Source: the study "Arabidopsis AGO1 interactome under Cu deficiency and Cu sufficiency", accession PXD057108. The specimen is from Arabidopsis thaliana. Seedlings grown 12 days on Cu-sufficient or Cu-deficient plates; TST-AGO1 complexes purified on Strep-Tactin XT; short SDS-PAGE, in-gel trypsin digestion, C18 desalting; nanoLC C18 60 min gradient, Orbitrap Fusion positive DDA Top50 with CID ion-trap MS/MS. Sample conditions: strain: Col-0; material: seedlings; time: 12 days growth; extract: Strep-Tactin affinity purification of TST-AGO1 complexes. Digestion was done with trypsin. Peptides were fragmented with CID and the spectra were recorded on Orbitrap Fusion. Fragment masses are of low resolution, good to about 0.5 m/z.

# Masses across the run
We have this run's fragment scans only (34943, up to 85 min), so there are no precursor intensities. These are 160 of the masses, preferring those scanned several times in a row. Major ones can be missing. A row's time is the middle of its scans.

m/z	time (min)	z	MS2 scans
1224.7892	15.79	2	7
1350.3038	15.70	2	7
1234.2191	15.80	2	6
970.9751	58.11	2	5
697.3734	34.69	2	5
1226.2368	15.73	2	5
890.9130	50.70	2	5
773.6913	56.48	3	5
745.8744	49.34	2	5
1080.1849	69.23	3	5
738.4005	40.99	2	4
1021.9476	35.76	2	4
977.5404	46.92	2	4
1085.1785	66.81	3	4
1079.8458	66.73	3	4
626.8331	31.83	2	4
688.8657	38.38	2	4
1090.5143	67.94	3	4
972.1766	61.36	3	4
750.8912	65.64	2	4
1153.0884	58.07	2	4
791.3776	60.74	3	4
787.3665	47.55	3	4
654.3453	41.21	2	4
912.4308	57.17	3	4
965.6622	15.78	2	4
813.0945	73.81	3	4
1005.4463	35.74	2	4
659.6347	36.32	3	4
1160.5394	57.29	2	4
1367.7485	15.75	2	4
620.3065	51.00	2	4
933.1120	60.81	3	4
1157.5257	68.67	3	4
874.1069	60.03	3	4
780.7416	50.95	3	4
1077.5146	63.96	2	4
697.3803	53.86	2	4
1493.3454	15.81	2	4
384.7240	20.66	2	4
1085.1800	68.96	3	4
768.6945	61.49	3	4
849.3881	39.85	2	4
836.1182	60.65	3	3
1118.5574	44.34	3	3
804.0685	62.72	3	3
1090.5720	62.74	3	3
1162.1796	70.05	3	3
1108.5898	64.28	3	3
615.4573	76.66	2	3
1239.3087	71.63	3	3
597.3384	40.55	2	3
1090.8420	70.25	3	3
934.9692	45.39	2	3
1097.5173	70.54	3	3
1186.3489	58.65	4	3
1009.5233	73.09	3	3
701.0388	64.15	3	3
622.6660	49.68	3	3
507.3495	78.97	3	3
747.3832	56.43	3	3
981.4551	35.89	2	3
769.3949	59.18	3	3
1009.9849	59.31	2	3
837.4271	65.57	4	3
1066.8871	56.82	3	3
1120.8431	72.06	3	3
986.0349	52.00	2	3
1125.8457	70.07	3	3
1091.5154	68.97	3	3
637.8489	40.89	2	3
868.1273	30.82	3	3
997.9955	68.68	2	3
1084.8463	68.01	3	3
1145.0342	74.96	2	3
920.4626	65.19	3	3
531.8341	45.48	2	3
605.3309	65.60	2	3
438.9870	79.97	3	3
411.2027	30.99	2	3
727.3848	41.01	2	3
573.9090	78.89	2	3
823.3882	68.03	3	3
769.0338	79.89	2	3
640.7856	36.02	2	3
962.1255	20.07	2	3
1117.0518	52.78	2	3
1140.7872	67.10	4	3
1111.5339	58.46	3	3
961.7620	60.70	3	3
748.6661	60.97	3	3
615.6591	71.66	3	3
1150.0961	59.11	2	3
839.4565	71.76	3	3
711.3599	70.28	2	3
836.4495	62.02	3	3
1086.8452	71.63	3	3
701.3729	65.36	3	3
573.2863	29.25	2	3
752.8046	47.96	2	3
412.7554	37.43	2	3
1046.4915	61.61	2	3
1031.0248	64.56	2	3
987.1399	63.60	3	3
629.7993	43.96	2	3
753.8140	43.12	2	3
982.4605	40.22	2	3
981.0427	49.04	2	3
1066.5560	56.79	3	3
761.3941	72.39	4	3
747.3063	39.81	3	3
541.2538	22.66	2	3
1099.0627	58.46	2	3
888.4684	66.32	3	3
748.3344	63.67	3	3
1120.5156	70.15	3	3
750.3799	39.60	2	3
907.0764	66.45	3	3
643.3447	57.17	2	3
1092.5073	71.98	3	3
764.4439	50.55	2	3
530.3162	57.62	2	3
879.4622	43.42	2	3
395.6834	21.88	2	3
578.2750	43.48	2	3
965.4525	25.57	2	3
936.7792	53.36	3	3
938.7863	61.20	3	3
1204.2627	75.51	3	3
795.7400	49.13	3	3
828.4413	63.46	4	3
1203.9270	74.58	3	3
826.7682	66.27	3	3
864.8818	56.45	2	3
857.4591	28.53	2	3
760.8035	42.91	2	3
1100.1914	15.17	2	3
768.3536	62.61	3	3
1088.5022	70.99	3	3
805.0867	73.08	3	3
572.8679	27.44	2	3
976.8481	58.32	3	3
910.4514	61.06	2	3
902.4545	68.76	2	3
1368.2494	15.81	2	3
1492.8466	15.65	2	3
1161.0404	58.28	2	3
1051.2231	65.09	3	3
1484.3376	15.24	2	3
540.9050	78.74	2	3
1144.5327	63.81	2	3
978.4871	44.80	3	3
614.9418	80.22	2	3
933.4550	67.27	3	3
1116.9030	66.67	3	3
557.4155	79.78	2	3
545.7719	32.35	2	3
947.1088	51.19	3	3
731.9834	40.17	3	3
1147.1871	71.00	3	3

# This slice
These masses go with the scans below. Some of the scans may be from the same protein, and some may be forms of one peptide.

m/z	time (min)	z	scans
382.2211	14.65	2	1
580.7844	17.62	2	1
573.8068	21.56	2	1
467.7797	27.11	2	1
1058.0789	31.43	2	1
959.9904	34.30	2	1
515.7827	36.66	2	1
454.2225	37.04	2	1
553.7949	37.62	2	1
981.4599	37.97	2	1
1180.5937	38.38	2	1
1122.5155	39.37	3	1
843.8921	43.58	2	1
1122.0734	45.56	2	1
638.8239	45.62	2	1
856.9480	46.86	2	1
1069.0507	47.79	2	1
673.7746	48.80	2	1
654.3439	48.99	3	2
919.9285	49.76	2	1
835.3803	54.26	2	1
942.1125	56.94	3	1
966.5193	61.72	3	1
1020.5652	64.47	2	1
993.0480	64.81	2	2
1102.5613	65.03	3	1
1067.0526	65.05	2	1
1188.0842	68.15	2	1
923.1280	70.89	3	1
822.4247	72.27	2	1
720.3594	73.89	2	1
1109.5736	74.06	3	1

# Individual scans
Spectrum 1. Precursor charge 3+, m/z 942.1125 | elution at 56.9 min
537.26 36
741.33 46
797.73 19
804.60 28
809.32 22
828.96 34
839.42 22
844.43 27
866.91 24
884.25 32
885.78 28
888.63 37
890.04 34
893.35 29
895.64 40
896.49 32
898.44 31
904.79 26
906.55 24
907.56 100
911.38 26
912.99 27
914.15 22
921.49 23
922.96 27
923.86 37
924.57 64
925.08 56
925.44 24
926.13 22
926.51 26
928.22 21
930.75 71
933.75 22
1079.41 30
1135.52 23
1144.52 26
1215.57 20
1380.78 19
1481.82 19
Plausible peptides: no peptide assigned

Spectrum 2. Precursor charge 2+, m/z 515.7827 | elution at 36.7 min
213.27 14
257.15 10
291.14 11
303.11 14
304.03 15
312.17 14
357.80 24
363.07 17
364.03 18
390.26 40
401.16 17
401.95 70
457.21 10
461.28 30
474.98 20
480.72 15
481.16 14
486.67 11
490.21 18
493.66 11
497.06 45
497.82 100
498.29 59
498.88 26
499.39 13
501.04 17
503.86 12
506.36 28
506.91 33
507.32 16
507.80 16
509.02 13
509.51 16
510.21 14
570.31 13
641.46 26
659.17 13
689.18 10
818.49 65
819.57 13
Plausible peptides:
  VLEDLASQR: high
Source protein: Uncharacterized protein T17F15.80 (T17F15.80, Q9SU68)
Peak annotations: [(213.27, "b2"), (303.11, "y2"), (390.26, "y3"), (457.21, "b4"), (461.28, "y4"), (506.91, "precursor-H2O²⁺"), (570.31, "b5"), (641.46, "b6"), (818.49, "y7"), (819.57, "y7 13C")]

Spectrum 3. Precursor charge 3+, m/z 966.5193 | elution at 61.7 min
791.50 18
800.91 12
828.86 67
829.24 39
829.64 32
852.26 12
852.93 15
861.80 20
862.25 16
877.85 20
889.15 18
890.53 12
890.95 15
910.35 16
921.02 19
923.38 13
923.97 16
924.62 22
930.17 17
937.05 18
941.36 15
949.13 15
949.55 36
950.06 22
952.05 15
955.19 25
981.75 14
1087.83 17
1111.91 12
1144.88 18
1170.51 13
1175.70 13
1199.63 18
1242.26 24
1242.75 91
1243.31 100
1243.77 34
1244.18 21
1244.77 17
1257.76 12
Plausible peptides: not identified

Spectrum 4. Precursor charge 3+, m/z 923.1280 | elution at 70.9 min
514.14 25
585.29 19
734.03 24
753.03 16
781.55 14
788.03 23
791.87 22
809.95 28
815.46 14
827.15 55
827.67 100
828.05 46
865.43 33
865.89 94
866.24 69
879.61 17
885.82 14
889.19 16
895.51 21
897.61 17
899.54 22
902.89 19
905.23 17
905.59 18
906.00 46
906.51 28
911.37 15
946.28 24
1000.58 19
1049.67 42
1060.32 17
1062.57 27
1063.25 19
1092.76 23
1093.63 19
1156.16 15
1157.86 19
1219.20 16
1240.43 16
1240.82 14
Plausible peptides:
  [Acetyl]-MDPAGASVASAIGGEGEKFAVGNIYSVK: fairly high
Source protein: AD domain-containing protein (At1g24050, A0A178WHV7)
Peak annotations: [(514.14, "b5"), (585.29, "b6"), (827.15, "y26³⁺ or b18-H2O²⁺"), (865.89, "y27³⁺"), (879.61, "y8"), (1000.58, "b11"), (1156.16, "y24²⁺"), (1240.43, "y26²⁺")]

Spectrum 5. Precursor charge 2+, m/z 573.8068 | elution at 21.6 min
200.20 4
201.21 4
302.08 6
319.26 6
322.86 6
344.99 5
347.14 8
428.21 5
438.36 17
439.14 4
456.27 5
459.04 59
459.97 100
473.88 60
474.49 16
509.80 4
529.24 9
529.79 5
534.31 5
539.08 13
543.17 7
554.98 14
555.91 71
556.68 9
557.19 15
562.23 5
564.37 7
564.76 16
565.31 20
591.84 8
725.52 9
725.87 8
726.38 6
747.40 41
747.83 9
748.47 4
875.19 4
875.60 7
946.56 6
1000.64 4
Plausible peptides:
  AEAKGEELTAK: high
Source protein: Protein CASP (CASP, Q9LS42)
Peak annotations: [(200.20, "y2-H2O"), (319.26, "y3"), (438.36, "y8²⁺"), (473.88, "y9²⁺"), (564.76, "precursor-H2O²⁺"), (747.40, "y7"), (875.60, "y8"), (946.56, "y9"), (1000.64, "b10")]

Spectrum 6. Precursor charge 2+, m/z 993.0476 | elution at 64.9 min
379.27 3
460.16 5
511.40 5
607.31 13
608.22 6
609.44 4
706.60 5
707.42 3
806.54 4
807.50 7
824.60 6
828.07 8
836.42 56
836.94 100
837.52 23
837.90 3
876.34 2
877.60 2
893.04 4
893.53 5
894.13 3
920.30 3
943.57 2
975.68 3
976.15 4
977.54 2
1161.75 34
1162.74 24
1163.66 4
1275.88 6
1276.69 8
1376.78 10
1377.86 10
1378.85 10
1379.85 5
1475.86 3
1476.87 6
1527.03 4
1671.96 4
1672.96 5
Plausible peptides:
  SLIPVVTNPSTGLVFGNNR: high
Source protein: Protein PLASTID TRANSCRIPTIONALLY ACTIVE 16, chloroplastic (PTAC16, Q9STF2)
Peak annotations: [(460.16, "y4"), (607.31, "y5"), (608.22, "y5 13C"), (609.44, "b6"), (706.60, "y6"), (707.42, "y6 13C"), (806.54, "b8-H2O"), (807.50, "b8-NH3"), (824.60, "b8"), (836.94, "y16²⁺"), (893.04, "y17²⁺"), (977.54, "y9"), (1161.75, "y11"), (1162.74, "y11 13C"), (1376.78, "y13"), (1377.86, "y13 13C"), (1378.85, "b14"), (1379.85, "b14 13C"), (1475.86, "y14"), (1671.96, "y16"), (1672.96, "y16 13C")]

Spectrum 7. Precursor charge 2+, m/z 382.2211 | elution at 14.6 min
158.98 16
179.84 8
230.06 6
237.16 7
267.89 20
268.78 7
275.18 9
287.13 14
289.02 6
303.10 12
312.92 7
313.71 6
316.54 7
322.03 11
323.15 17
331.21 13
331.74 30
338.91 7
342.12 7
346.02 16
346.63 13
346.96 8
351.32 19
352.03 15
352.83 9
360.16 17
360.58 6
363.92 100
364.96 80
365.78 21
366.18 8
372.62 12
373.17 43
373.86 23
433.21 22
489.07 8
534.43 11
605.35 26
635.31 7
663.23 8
Plausible peptides:
  TGATGTKK: high
Source protein: Geranylgeranyl diphosphate reductase, chloroplastic (CHLP, Q9CA67)
Peak annotations: [(158.98, "b2"), (230.06, "b3"), (267.89, "y5²⁺"), (275.18, "y2"), (303.10, "y6²⁺ or a4"), (331.21, "b4"), (331.74, "y7²⁺"), (373.17, "precursor-H2O²⁺"), (433.21, "y4"), (489.07, "b6"), (534.43, "y5"), (605.35, "y6")]

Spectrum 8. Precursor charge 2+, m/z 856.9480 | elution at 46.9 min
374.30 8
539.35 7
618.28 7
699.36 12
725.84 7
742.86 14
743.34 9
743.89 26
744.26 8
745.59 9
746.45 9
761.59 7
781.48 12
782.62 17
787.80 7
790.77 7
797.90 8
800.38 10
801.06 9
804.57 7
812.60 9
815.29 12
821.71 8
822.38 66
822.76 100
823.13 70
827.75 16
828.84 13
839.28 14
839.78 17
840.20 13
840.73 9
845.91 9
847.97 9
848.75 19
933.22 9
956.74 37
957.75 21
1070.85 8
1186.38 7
Plausible peptides:
  [Gln->pyro-Glu]-QLSSSASLPLKEDQAR: fairly high
Source protein: Uncharacterized protein T17F15.80 (T17F15.80, Q9SU68)
Peak annotations: [(374.30, "y3"), (539.35, "b6-H2O"), (618.28, "y5"), (746.45, "y6"), (847.97, "precursor-H2O²⁺"), (848.75, "precursor-NH3²⁺"), (956.74, "y8"), (957.75, "y8 13C")]

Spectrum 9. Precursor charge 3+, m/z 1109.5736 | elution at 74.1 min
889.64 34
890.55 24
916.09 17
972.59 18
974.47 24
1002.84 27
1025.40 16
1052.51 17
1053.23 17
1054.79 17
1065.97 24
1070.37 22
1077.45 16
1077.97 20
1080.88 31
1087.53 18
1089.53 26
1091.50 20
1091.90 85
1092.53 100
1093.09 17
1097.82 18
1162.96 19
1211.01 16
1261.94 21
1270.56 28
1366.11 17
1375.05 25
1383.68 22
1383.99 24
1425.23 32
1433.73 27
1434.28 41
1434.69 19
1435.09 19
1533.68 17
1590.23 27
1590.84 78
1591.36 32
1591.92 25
Plausible peptides:
  NSLKESSASSPELATEESISEFLTQVTTLVK as its M+1 isotope: low
Source protein: Biotin carboxyl carrier protein of acetyl-CoA carboxylase 1, chloroplastic (BCCP1, Q42533), if the peptide is right
Peak annotations: [(889.64, "y8"), (890.55, "y8 13C"), (974.47, "b10-NH3"), (1002.84, "y9"), (1162.96, "b22²⁺"), (1590.23, "b30²⁺")]

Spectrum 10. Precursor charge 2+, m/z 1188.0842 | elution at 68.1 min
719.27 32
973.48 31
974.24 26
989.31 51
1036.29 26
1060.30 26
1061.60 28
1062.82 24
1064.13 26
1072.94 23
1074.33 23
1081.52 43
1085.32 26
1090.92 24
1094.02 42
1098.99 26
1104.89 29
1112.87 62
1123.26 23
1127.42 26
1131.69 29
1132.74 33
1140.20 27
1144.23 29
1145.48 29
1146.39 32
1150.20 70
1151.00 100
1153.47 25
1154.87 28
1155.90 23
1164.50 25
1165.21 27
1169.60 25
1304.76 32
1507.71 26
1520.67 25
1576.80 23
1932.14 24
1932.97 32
Plausible peptides:
  KISDGDLQDVLMAAQAAADSAER: fairly high
Source protein: Regulator of Vps4 activity in the MVB pathway protein (C24_LOCUS3361, A0A5S9WJ72)
Peak annotations: [(719.27, "y7"), (989.31, "y10"), (1060.30, "y11"), (1304.76, "y13")]

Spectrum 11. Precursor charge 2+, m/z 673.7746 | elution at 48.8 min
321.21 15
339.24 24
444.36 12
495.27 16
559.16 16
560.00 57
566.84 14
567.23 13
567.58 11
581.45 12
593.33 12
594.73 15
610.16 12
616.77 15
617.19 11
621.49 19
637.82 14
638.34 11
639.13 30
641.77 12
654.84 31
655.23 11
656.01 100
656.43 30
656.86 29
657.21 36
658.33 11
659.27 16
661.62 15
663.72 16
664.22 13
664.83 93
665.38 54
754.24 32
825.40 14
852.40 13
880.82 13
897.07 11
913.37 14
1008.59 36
Plausible peptides:
  ISFSSAGSDGVC[Carbamidomethyl]C[Carbamidomethyl]: fairly high
Source protein: Nucleoporin-like protein (At5g20200, F4K465)
Peak annotations: [(321.21, "y2-H2O"), (339.24, "y2"), (495.27, "y4"), (593.33, "b6"), (610.16, "y5"), (664.83, "precursor-H2O²⁺"), (754.24, "y7"), (825.40, "y8"), (852.40, "b9"), (1008.59, "b11")]

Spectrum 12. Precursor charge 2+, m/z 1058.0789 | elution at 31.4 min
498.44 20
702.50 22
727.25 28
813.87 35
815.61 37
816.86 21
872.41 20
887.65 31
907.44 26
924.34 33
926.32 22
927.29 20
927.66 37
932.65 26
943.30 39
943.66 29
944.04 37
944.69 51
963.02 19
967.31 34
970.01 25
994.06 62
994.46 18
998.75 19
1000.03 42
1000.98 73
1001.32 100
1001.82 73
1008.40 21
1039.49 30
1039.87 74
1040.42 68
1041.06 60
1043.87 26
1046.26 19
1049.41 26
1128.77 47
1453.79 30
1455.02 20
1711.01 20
Plausible peptides:
  VSTVSTSPIDGQKPGTSGLRK: fairly high
Source protein: Probable phosphoglucomutase, cytoplasmic 1 (At1g23190, O49299)
Peak annotations: [(815.61, "y8"), (872.41, "b9"), (943.66, "y9"), (1049.41, "precursor-H2O²⁺"), (1128.77, "y11"), (1453.79, "y14"), (1711.01, "y17-H2O")]

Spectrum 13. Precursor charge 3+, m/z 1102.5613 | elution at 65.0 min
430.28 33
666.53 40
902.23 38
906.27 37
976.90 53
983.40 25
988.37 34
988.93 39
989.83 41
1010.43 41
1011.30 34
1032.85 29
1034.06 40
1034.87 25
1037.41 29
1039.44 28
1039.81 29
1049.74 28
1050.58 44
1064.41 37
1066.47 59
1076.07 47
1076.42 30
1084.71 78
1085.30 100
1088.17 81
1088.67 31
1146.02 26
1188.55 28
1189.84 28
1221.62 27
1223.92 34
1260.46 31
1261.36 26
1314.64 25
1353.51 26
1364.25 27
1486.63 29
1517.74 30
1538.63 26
Plausible peptides:
  LSEKEAEAASLAEDAQQKADAVGVTVDGLFNK as its M+1 isotope: low
Source protein: Protein PLASTID TRANSCRIPTIONALLY ACTIVE 16, chloroplastic (PTAC16, Q9STF2), if the peptide is right
Peak annotations: [(988.93, "y19²⁺"), (1049.74, "y10"), (1088.67, "y21²⁺"), (1188.55, "y23²⁺"), (1223.92, "y24²⁺"), (1364.25, "b27²⁺")]

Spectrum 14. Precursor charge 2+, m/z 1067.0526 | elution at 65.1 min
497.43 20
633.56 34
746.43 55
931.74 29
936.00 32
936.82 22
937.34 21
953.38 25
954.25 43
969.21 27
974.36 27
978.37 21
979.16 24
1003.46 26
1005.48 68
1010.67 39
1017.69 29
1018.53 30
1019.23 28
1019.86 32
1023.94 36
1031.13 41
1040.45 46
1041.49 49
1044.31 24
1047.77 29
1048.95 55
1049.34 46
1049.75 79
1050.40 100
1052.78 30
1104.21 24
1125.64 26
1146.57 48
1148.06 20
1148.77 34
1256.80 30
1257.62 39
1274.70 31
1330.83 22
Plausible peptides:
  IFVEELGAQESALLNC[Propionamide]TPK: very low
Source protein: Probable phosphoglucomutase, cytoplasmic 1 (At1g23190, O49299), if the peptide is right
Peak annotations: [(746.43, "y6"), (937.34, "y17²⁺"), (1010.67, "y18²⁺"), (1017.69, "y9"), (1146.57, "y10"), (1257.62, "b12-NH3 or y11-NH3"), (1274.70, "y11")]

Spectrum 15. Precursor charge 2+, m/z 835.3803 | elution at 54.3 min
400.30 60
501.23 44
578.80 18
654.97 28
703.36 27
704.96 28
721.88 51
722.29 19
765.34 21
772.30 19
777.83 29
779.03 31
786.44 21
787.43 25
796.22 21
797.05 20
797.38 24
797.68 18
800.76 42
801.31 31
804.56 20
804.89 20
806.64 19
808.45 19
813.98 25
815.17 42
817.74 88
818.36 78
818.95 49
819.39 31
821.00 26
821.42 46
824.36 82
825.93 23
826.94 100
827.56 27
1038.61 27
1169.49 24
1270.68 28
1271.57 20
Plausible peptides:
  [Gln->pyro-Glu]-QNSSFSSYGDLTPQR: fairly high
Source protein: Regulator of Vps4 activity in the MVB pathway protein (C24_LOCUS3361, A0A5S9WJ72)
Peak annotations: [(400.30, "y3 or b4"), (501.23, "y4"), (703.36, "b7-H2O"), (786.44, "y7"), (1169.49, "b11"), (1270.68, "y11 or b12")]

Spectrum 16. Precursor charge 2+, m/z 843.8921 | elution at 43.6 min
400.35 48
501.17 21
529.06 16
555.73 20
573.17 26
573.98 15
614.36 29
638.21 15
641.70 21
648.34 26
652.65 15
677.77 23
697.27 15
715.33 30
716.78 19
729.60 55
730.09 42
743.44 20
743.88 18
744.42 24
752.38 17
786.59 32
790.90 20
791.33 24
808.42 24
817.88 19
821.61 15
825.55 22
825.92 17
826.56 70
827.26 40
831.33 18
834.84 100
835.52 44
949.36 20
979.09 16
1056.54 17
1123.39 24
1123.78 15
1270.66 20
Plausible peptides:
  QNSSFSSYGDLTPQR: high
Source protein: Regulator of Vps4 activity in the MVB pathway protein (C24_LOCUS3361, A0A5S9WJ72)
Peak annotations: [(400.35, "y3"), (501.17, "y4"), (614.36, "y5"), (729.60, "y6"), (786.59, "y7"), (834.84, "precursor-H2O²⁺"), (949.36, "y8"), (1056.54, "b10-NH3"), (1123.39, "y10"), (1270.66, "y11")]

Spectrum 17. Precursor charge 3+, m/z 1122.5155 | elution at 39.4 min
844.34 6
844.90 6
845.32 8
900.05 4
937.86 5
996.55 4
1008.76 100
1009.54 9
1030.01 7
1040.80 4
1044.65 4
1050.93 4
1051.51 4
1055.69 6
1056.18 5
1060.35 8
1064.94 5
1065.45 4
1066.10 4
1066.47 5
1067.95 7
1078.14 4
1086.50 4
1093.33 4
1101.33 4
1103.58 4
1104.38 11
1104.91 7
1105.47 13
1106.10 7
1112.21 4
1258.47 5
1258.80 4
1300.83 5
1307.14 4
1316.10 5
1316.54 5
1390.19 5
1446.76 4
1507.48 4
Plausible peptides:
  AETSSLFNSEQNNQQPQTHSSMEKPQFDR: low
Source protein: Regulator of Vps4 activity in the MVB pathway protein (C24_LOCUS3361, A0A5S9WJ72), if the peptide is right
Peak annotations: [(1066.47, "b10"), (1086.50, "y18²⁺"), (1258.80, "y21²⁺")]

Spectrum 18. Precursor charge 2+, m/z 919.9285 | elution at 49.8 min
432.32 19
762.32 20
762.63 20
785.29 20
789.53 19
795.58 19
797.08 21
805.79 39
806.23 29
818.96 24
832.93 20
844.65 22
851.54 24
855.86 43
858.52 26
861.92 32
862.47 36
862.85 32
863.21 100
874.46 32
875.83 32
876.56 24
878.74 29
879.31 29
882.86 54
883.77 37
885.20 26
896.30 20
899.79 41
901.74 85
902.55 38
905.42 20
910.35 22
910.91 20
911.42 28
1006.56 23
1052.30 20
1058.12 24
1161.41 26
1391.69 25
Plausible peptides:
  SDNIDSNSMLENSLTAK: fairly high
Source protein: Protein CASP (CASP, Q9LS42)
Peak annotations: [(432.32, "y4"), (762.32, "y7"), (818.96, "y15²⁺"), (858.52, "y8-NH3"), (876.56, "y16²⁺"), (910.91, "precursor-H2O²⁺"), (1006.56, "y9"), (1391.69, "y13-H2O")]

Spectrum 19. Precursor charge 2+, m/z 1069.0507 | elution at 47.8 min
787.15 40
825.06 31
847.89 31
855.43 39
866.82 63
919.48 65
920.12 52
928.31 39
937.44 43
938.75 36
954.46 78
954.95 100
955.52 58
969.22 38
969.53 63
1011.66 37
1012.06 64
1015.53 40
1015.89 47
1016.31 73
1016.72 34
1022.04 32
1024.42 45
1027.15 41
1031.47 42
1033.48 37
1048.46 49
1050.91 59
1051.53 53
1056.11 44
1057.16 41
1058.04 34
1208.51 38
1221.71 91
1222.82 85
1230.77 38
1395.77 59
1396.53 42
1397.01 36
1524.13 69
Plausible peptides:
  TVVEGQQSSPILMESFEKK: fairly high
Source protein: Regulator of Vps4 activity in the MVB pathway protein (C24_LOCUS3361, A0A5S9WJ72)
Peak annotations: [(919.48, "y16²⁺"), (969.22, "y17²⁺"), (1011.66, "y8"), (1221.71, "y10"), (1222.82, "y10 13C"), (1395.77, "y12")]

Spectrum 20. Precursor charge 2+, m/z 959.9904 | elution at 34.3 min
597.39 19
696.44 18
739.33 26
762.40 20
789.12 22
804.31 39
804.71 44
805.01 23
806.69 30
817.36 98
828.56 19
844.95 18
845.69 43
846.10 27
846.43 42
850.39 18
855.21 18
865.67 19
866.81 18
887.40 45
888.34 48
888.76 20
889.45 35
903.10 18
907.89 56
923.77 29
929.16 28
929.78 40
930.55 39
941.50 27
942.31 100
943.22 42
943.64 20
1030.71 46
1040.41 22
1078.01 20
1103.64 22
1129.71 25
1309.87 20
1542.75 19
Plausible peptides:
  FKTVNEAVAAAPENSNTR: fairly high
Source protein: Pectinesterase/pectinesterase inhibitor 18 (PME18, Q1JPL7)
Peak annotations: [(762.40, "a7"), (817.36, "y7"), (888.34, "y8"), (941.50, "y9-H2O"), (1030.71, "y10"), (1129.71, "y11"), (1542.75, "y15")]

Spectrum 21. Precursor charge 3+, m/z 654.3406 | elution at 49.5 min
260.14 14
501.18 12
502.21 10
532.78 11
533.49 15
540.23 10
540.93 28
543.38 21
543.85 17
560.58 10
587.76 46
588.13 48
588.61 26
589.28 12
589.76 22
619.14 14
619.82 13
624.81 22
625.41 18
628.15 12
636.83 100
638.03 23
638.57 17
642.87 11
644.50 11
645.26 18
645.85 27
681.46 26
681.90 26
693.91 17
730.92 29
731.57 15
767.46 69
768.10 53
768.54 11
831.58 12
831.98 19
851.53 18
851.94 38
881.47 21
Plausible peptides:
  LEEEDAVLFEPWLKSR: low
Source protein: C2H2 type zinc finger transcription factor family (T18C15_3, Q9C538), if the peptide is right
Peak annotations: [(501.18, "b4"), (588.13, "b10²⁺ or y9²⁺"), (636.83, "b11²⁺"), (730.92, "y12²⁺"), (881.47, "b8-H2O")]

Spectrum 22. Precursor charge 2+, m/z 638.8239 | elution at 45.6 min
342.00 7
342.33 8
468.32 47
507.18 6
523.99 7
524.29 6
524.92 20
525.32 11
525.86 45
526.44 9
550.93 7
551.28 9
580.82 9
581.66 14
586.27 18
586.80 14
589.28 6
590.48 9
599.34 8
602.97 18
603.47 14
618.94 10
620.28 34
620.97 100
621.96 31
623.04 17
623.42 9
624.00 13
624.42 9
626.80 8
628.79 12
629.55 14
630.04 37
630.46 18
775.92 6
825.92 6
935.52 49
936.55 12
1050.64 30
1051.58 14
Plausible peptides:
  ILDPGQGGGFGMK: very low
Source protein: Protein TIC 20-II, chloroplastic (TIC20-II, O82251), if the peptide is right
Peak annotations: [(342.33, "b3"), (468.32, "y10²⁺ or a5"), (525.86, "y11²⁺"), (630.04, "precursor-H2O²⁺"), (935.52, "y10"), (936.55, "y10 13C"), (1050.64, "y11"), (1051.58, "y11 13C")]

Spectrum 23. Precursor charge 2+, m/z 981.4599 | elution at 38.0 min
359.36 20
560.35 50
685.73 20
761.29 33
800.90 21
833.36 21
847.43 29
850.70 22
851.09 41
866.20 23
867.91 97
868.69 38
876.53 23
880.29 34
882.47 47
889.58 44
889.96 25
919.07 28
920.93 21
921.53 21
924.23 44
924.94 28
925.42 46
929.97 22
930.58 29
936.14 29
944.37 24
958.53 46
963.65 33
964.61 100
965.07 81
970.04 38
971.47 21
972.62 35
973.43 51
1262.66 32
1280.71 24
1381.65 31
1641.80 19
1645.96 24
Plausible peptides:
  SQEDLKQEQDSIEDAAR: fairly high
Source protein: Probable methyltransferase PMT18 (At1g33170, Q9C884)
Peak annotations: [(761.29, "y7"), (876.53, "y8"), (958.53, "b8"), (972.62, "precursor-H2O²⁺"), (973.43, "precursor-NH3²⁺"), (1645.96, "b14")]

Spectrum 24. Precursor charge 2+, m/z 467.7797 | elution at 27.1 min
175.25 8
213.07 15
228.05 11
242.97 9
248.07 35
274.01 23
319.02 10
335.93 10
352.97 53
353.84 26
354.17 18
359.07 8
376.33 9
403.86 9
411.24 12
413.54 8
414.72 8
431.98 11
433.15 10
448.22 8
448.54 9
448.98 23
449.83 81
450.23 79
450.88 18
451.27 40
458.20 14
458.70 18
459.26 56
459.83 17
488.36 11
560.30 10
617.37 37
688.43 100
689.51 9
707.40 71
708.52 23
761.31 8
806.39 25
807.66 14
Plausible peptides:
  KVFGQTVR: high
Source protein: Clathrin interactor EPSIN 2 (EPSIN2, Q67YI9)
Peak annotations: [(175.25, "y1"), (228.05, "b2"), (274.01, "y2"), (403.86, "y7²⁺"), (431.98, "b4"), (458.70, "precursor-H2O²⁺"), (560.30, "y5 or b5"), (707.40, "y6"), (708.52, "y6 13C"), (806.39, "y7")]

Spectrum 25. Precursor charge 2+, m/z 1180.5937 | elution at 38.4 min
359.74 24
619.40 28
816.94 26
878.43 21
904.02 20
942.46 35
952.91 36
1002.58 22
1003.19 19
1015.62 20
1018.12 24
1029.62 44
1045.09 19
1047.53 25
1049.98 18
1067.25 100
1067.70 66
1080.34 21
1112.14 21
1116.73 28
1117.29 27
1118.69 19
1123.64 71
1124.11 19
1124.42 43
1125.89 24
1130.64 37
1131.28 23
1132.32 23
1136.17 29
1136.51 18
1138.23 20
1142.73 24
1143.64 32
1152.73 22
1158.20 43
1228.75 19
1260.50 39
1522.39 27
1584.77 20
Plausible peptides:
  NMLTAQGREDQNQNTAISIQK: low
Source protein: Pectinesterase/pectinesterase inhibitor 18 (PME18, Q1JPL7), if the peptide is right
Peak annotations: [(1002.58, "y9"), (1116.73, "y10 or b10"), (1123.64, "y20²⁺")]

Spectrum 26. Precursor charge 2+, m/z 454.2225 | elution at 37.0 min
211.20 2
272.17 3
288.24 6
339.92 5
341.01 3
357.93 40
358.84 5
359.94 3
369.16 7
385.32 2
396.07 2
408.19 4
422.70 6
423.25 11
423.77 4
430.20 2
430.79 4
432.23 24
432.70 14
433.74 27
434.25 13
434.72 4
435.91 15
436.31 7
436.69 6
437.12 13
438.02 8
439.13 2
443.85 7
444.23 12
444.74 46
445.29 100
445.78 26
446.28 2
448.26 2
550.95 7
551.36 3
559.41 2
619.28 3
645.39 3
Plausible peptides:
  SNSSSRNR: medium
Source protein: Probable WRKY transcription factor 10 (WRKY10, Q9LG05), if the peptide is right
Peak annotations: [(444.74, "precursor-H2O²⁺")]

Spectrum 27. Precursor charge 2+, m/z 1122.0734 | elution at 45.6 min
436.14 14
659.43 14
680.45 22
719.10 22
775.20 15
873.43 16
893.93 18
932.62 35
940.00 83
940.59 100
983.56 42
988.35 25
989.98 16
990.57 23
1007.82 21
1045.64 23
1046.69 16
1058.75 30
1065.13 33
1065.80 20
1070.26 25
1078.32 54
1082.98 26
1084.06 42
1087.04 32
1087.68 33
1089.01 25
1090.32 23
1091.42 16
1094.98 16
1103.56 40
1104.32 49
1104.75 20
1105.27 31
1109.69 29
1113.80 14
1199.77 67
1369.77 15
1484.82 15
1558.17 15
Plausible peptides:
  NYSPPSIDAVGPIPTKESGASR: fairly high
Source protein: Regulator of Vps4 activity in the MVB pathway protein (C24_LOCUS3361, A0A5S9WJ72)
Peak annotations: [(932.62, "y9"), (940.00, "y19²⁺"), (983.56, "y20²⁺"), (1045.64, "y10"), (1046.69, "y10 13C"), (1065.13, "y21²⁺"), (1199.77, "y12"), (1369.77, "y14"), (1484.82, "y15")]

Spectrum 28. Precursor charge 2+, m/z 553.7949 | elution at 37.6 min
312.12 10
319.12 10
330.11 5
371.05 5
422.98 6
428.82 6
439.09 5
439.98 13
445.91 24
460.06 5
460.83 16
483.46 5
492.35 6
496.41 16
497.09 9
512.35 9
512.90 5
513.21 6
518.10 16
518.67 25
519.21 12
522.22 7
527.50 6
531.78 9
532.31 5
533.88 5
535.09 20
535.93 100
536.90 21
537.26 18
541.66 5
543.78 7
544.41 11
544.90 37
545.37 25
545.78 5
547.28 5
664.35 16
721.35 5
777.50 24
Plausible peptides:
  DTIIEEMKK: high
Source protein: Protein CASP (CASP, Q9LS42)
Peak annotations: [(312.12, "b3-H2O"), (330.11, "b3"), (445.91, "y7²⁺"), (496.41, "y8²⁺"), (535.09, "y4"), (544.90, "precursor-H2O²⁺"), (664.35, "y5"), (777.50, "y6")]

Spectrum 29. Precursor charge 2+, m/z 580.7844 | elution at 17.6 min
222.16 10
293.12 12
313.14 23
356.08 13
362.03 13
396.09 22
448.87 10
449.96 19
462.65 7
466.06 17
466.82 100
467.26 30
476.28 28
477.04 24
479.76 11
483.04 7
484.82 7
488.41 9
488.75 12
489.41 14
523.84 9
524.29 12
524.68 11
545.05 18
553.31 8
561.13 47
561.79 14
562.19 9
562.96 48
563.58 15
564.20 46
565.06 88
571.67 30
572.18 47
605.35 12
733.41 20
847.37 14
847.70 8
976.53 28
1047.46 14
Plausible peptides:
  IAENQENSQK: high
Source protein: Protein CASP (CASP, Q9LS42)
Peak annotations: [(476.28, "y4"), (479.76, "y8-H2O²⁺"), (488.75, "y8²⁺"), (524.29, "y9²⁺"), (572.18, "precursor-H2O²⁺"), (605.35, "y5"), (733.41, "y6"), (847.37, "y7"), (976.53, "y8"), (1047.46, "y9")]

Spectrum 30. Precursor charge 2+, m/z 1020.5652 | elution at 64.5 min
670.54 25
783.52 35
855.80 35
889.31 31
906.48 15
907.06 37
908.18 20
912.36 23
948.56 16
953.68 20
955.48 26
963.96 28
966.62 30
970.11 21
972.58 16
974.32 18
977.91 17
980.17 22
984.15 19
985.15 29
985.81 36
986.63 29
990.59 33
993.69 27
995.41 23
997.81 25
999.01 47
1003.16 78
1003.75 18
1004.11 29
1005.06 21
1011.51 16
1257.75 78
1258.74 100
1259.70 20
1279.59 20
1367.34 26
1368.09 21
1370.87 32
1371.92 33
Plausible peptides:
  LSQIEVIPNC[Carbamidomethyl]SILAAVGQK: low
Source protein: Bifunctional aspartokinase/homoserine dehydrogenase 2, chloroplastic (AKHSDH2, O81852), if the peptide is right
Peak annotations: [(670.54, "b6"), (783.52, "b7"), (1011.51, "precursor-H2O²⁺"), (1257.75, "y12"), (1370.87, "y13"), (1371.92, "y13 13C")]

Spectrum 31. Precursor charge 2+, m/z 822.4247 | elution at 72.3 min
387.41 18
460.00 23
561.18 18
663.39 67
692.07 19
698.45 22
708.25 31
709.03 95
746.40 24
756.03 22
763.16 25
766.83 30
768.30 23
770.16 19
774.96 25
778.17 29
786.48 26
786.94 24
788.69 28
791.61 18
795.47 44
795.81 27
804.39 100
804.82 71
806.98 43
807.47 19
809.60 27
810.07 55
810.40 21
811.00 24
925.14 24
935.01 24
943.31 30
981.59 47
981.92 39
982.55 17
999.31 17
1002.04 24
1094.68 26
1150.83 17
Plausible peptides:
  TGDLYIADAYMGLLK: fairly high
Source protein: Protein STRICTOSIDINE SYNTHASE-LIKE 2 (SSL2, Q9SLG8)
Peak annotations: [(387.41, "b4"), (663.39, "b6"), (763.16, "y14-H2O²⁺"), (795.47, "y7"), (981.59, "y9"), (1094.68, "y10")]

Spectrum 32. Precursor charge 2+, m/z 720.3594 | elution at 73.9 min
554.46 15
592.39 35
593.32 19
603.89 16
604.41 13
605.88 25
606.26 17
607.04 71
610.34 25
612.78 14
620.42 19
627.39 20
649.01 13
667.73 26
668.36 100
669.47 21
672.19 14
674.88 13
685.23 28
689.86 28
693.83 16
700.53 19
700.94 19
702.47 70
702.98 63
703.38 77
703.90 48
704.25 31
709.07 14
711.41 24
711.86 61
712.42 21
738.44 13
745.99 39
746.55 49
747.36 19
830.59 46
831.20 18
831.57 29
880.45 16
Plausible peptides:
  EVFSFPLGNTLES: low
Source protein: RNA ligase/cyclic nucleotide phosphodiesterase family protein (At5g40190, A0A654G6I9), if the peptide is right
Peak annotations: [(610.34, "b5"), (620.42, "y6"), (711.41, "precursor-H2O²⁺"), (830.59, "y8")]

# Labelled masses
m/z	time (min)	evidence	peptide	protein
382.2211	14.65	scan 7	TGATGTKK	CHLP
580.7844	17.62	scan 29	IAENQENSQK	CASP
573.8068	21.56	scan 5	AEAKGEELTAK	CASP
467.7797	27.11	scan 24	KVFGQTVR	EPSIN2
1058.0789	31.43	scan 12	VSTVSTSPIDGQKPGTSGLRK	At1g23190
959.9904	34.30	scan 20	FKTVNEAVAAAPENSNTR	PME18
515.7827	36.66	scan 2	VLEDLASQR	T17F15.80
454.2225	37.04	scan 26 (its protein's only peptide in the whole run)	SNSSSRNR (uncertain)	WRKY10, if the peptide is right (rests on one peptide)
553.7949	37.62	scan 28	DTIIEEMKK	CASP
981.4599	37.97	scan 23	SQEDLKQEQDSIEDAAR	At1g33170
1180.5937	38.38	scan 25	NMLTAQGREDQNQNTAISIQK (uncertain)	PME18, if the peptide is right
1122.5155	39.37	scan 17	AETSSLFNSEQNNQQPQTHSSMEKPQFDR (uncertain)	Regulator of Vps4 activity in the MVB pathway protein (A0A5S9WJ72), if the peptide is right
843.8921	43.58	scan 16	QNSSFSSYGDLTPQR	Regulator of Vps4 activity in the MVB pathway protein (A0A5S9WJ72)
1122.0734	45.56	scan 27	NYSPPSIDAVGPIPTKESGASR	Regulator of Vps4 activity in the MVB pathway protein (A0A5S9WJ72)
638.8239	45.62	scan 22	ILDPGQGGGFGMK (only a guess)	TIC20-II, if the peptide is right
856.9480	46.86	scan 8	[Gln->pyro-Glu]-QLSSSASLPLKEDQAR	T17F15.80
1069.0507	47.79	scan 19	TVVEGQQSSPILMESFEKK	Regulator of Vps4 activity in the MVB pathway protein (A0A5S9WJ72)
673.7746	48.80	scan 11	ISFSSAGSDGVC[Carbamidomethyl]C[Carbamidomethyl]	Nucleoporin-like protein (F4K465)
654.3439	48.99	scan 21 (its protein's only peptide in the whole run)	LEEEDAVLFEPWLKSR (uncertain)	C2H2 type zinc finger transcription factor family (Q9C538), if the peptide is right (rests on one peptide)
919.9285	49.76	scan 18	SDNIDSNSMLENSLTAK	CASP
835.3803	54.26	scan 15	[Gln->pyro-Glu]-QNSSFSSYGDLTPQR	Regulator of Vps4 activity in the MVB pathway protein (A0A5S9WJ72)
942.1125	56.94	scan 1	unlabelled	-
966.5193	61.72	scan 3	unlabelled	-
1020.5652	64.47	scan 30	LSQIEVIPNC[Carbamidomethyl]SILAAVGQK (uncertain)	AKHSDH2, if the peptide is right
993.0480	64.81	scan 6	SLIPVVTNPSTGLVFGNNR	PTAC16
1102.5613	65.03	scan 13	LSEKEAEAASLAEDAQQKADAVGVTVDGLFNK as its M+1 isotope (uncertain)	PTAC16, if the peptide is right
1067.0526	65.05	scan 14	IFVEELGAQESALLNC[Propionamide]TPK (only a guess)	At1g23190, if the peptide is right
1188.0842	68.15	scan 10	KISDGDLQDVLMAAQAAADSAER	Regulator of Vps4 activity in the MVB pathway protein (A0A5S9WJ72)
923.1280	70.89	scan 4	[Acetyl]-MDPAGASVASAIGGEGEKFAVGNIYSVK	AD domain-containing protein (A0A178WHV7)
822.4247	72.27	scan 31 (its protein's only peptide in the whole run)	TGDLYIADAYMGLLK	SSL2 (rests on one peptide)
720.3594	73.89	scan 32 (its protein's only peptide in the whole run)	EVFSFPLGNTLES (uncertain)	RNA ligase/cyclic nucleotide phosphodiesterase family protein (A0A654G6I9), if the peptide is right (rests on one peptide)
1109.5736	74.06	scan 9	NSLKESSASSPELATEESISEFLTQVTTLVK as its M+1 isotope (uncertain)	BCCP1, if the peptide is right

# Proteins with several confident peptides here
- Scans 2 and 8: 2 peptides of Uncharacterized protein T17F15.80 (T17F15.80, Q9SU68). These scans cover residues 1264-1272 and 1571-1586 of its 1613 residues.
- Scans 5, 18, 28 and 29: 4 peptides of Protein CASP (CASP, Q9LS42). These scans cover residues 52-61, 298-314, 354-362 and 440-450 of its 689 residues.
- Scans 10, 15, 16, 19 and 27: 4 peptides of Regulator of Vps4 activity in the MVB pathway protein (C24_LOCUS3361, A0A5S9WJ72). These scans cover residues 306-346, 351-373 and 467-481 of its 619 residues. Scan 17 may belong here too.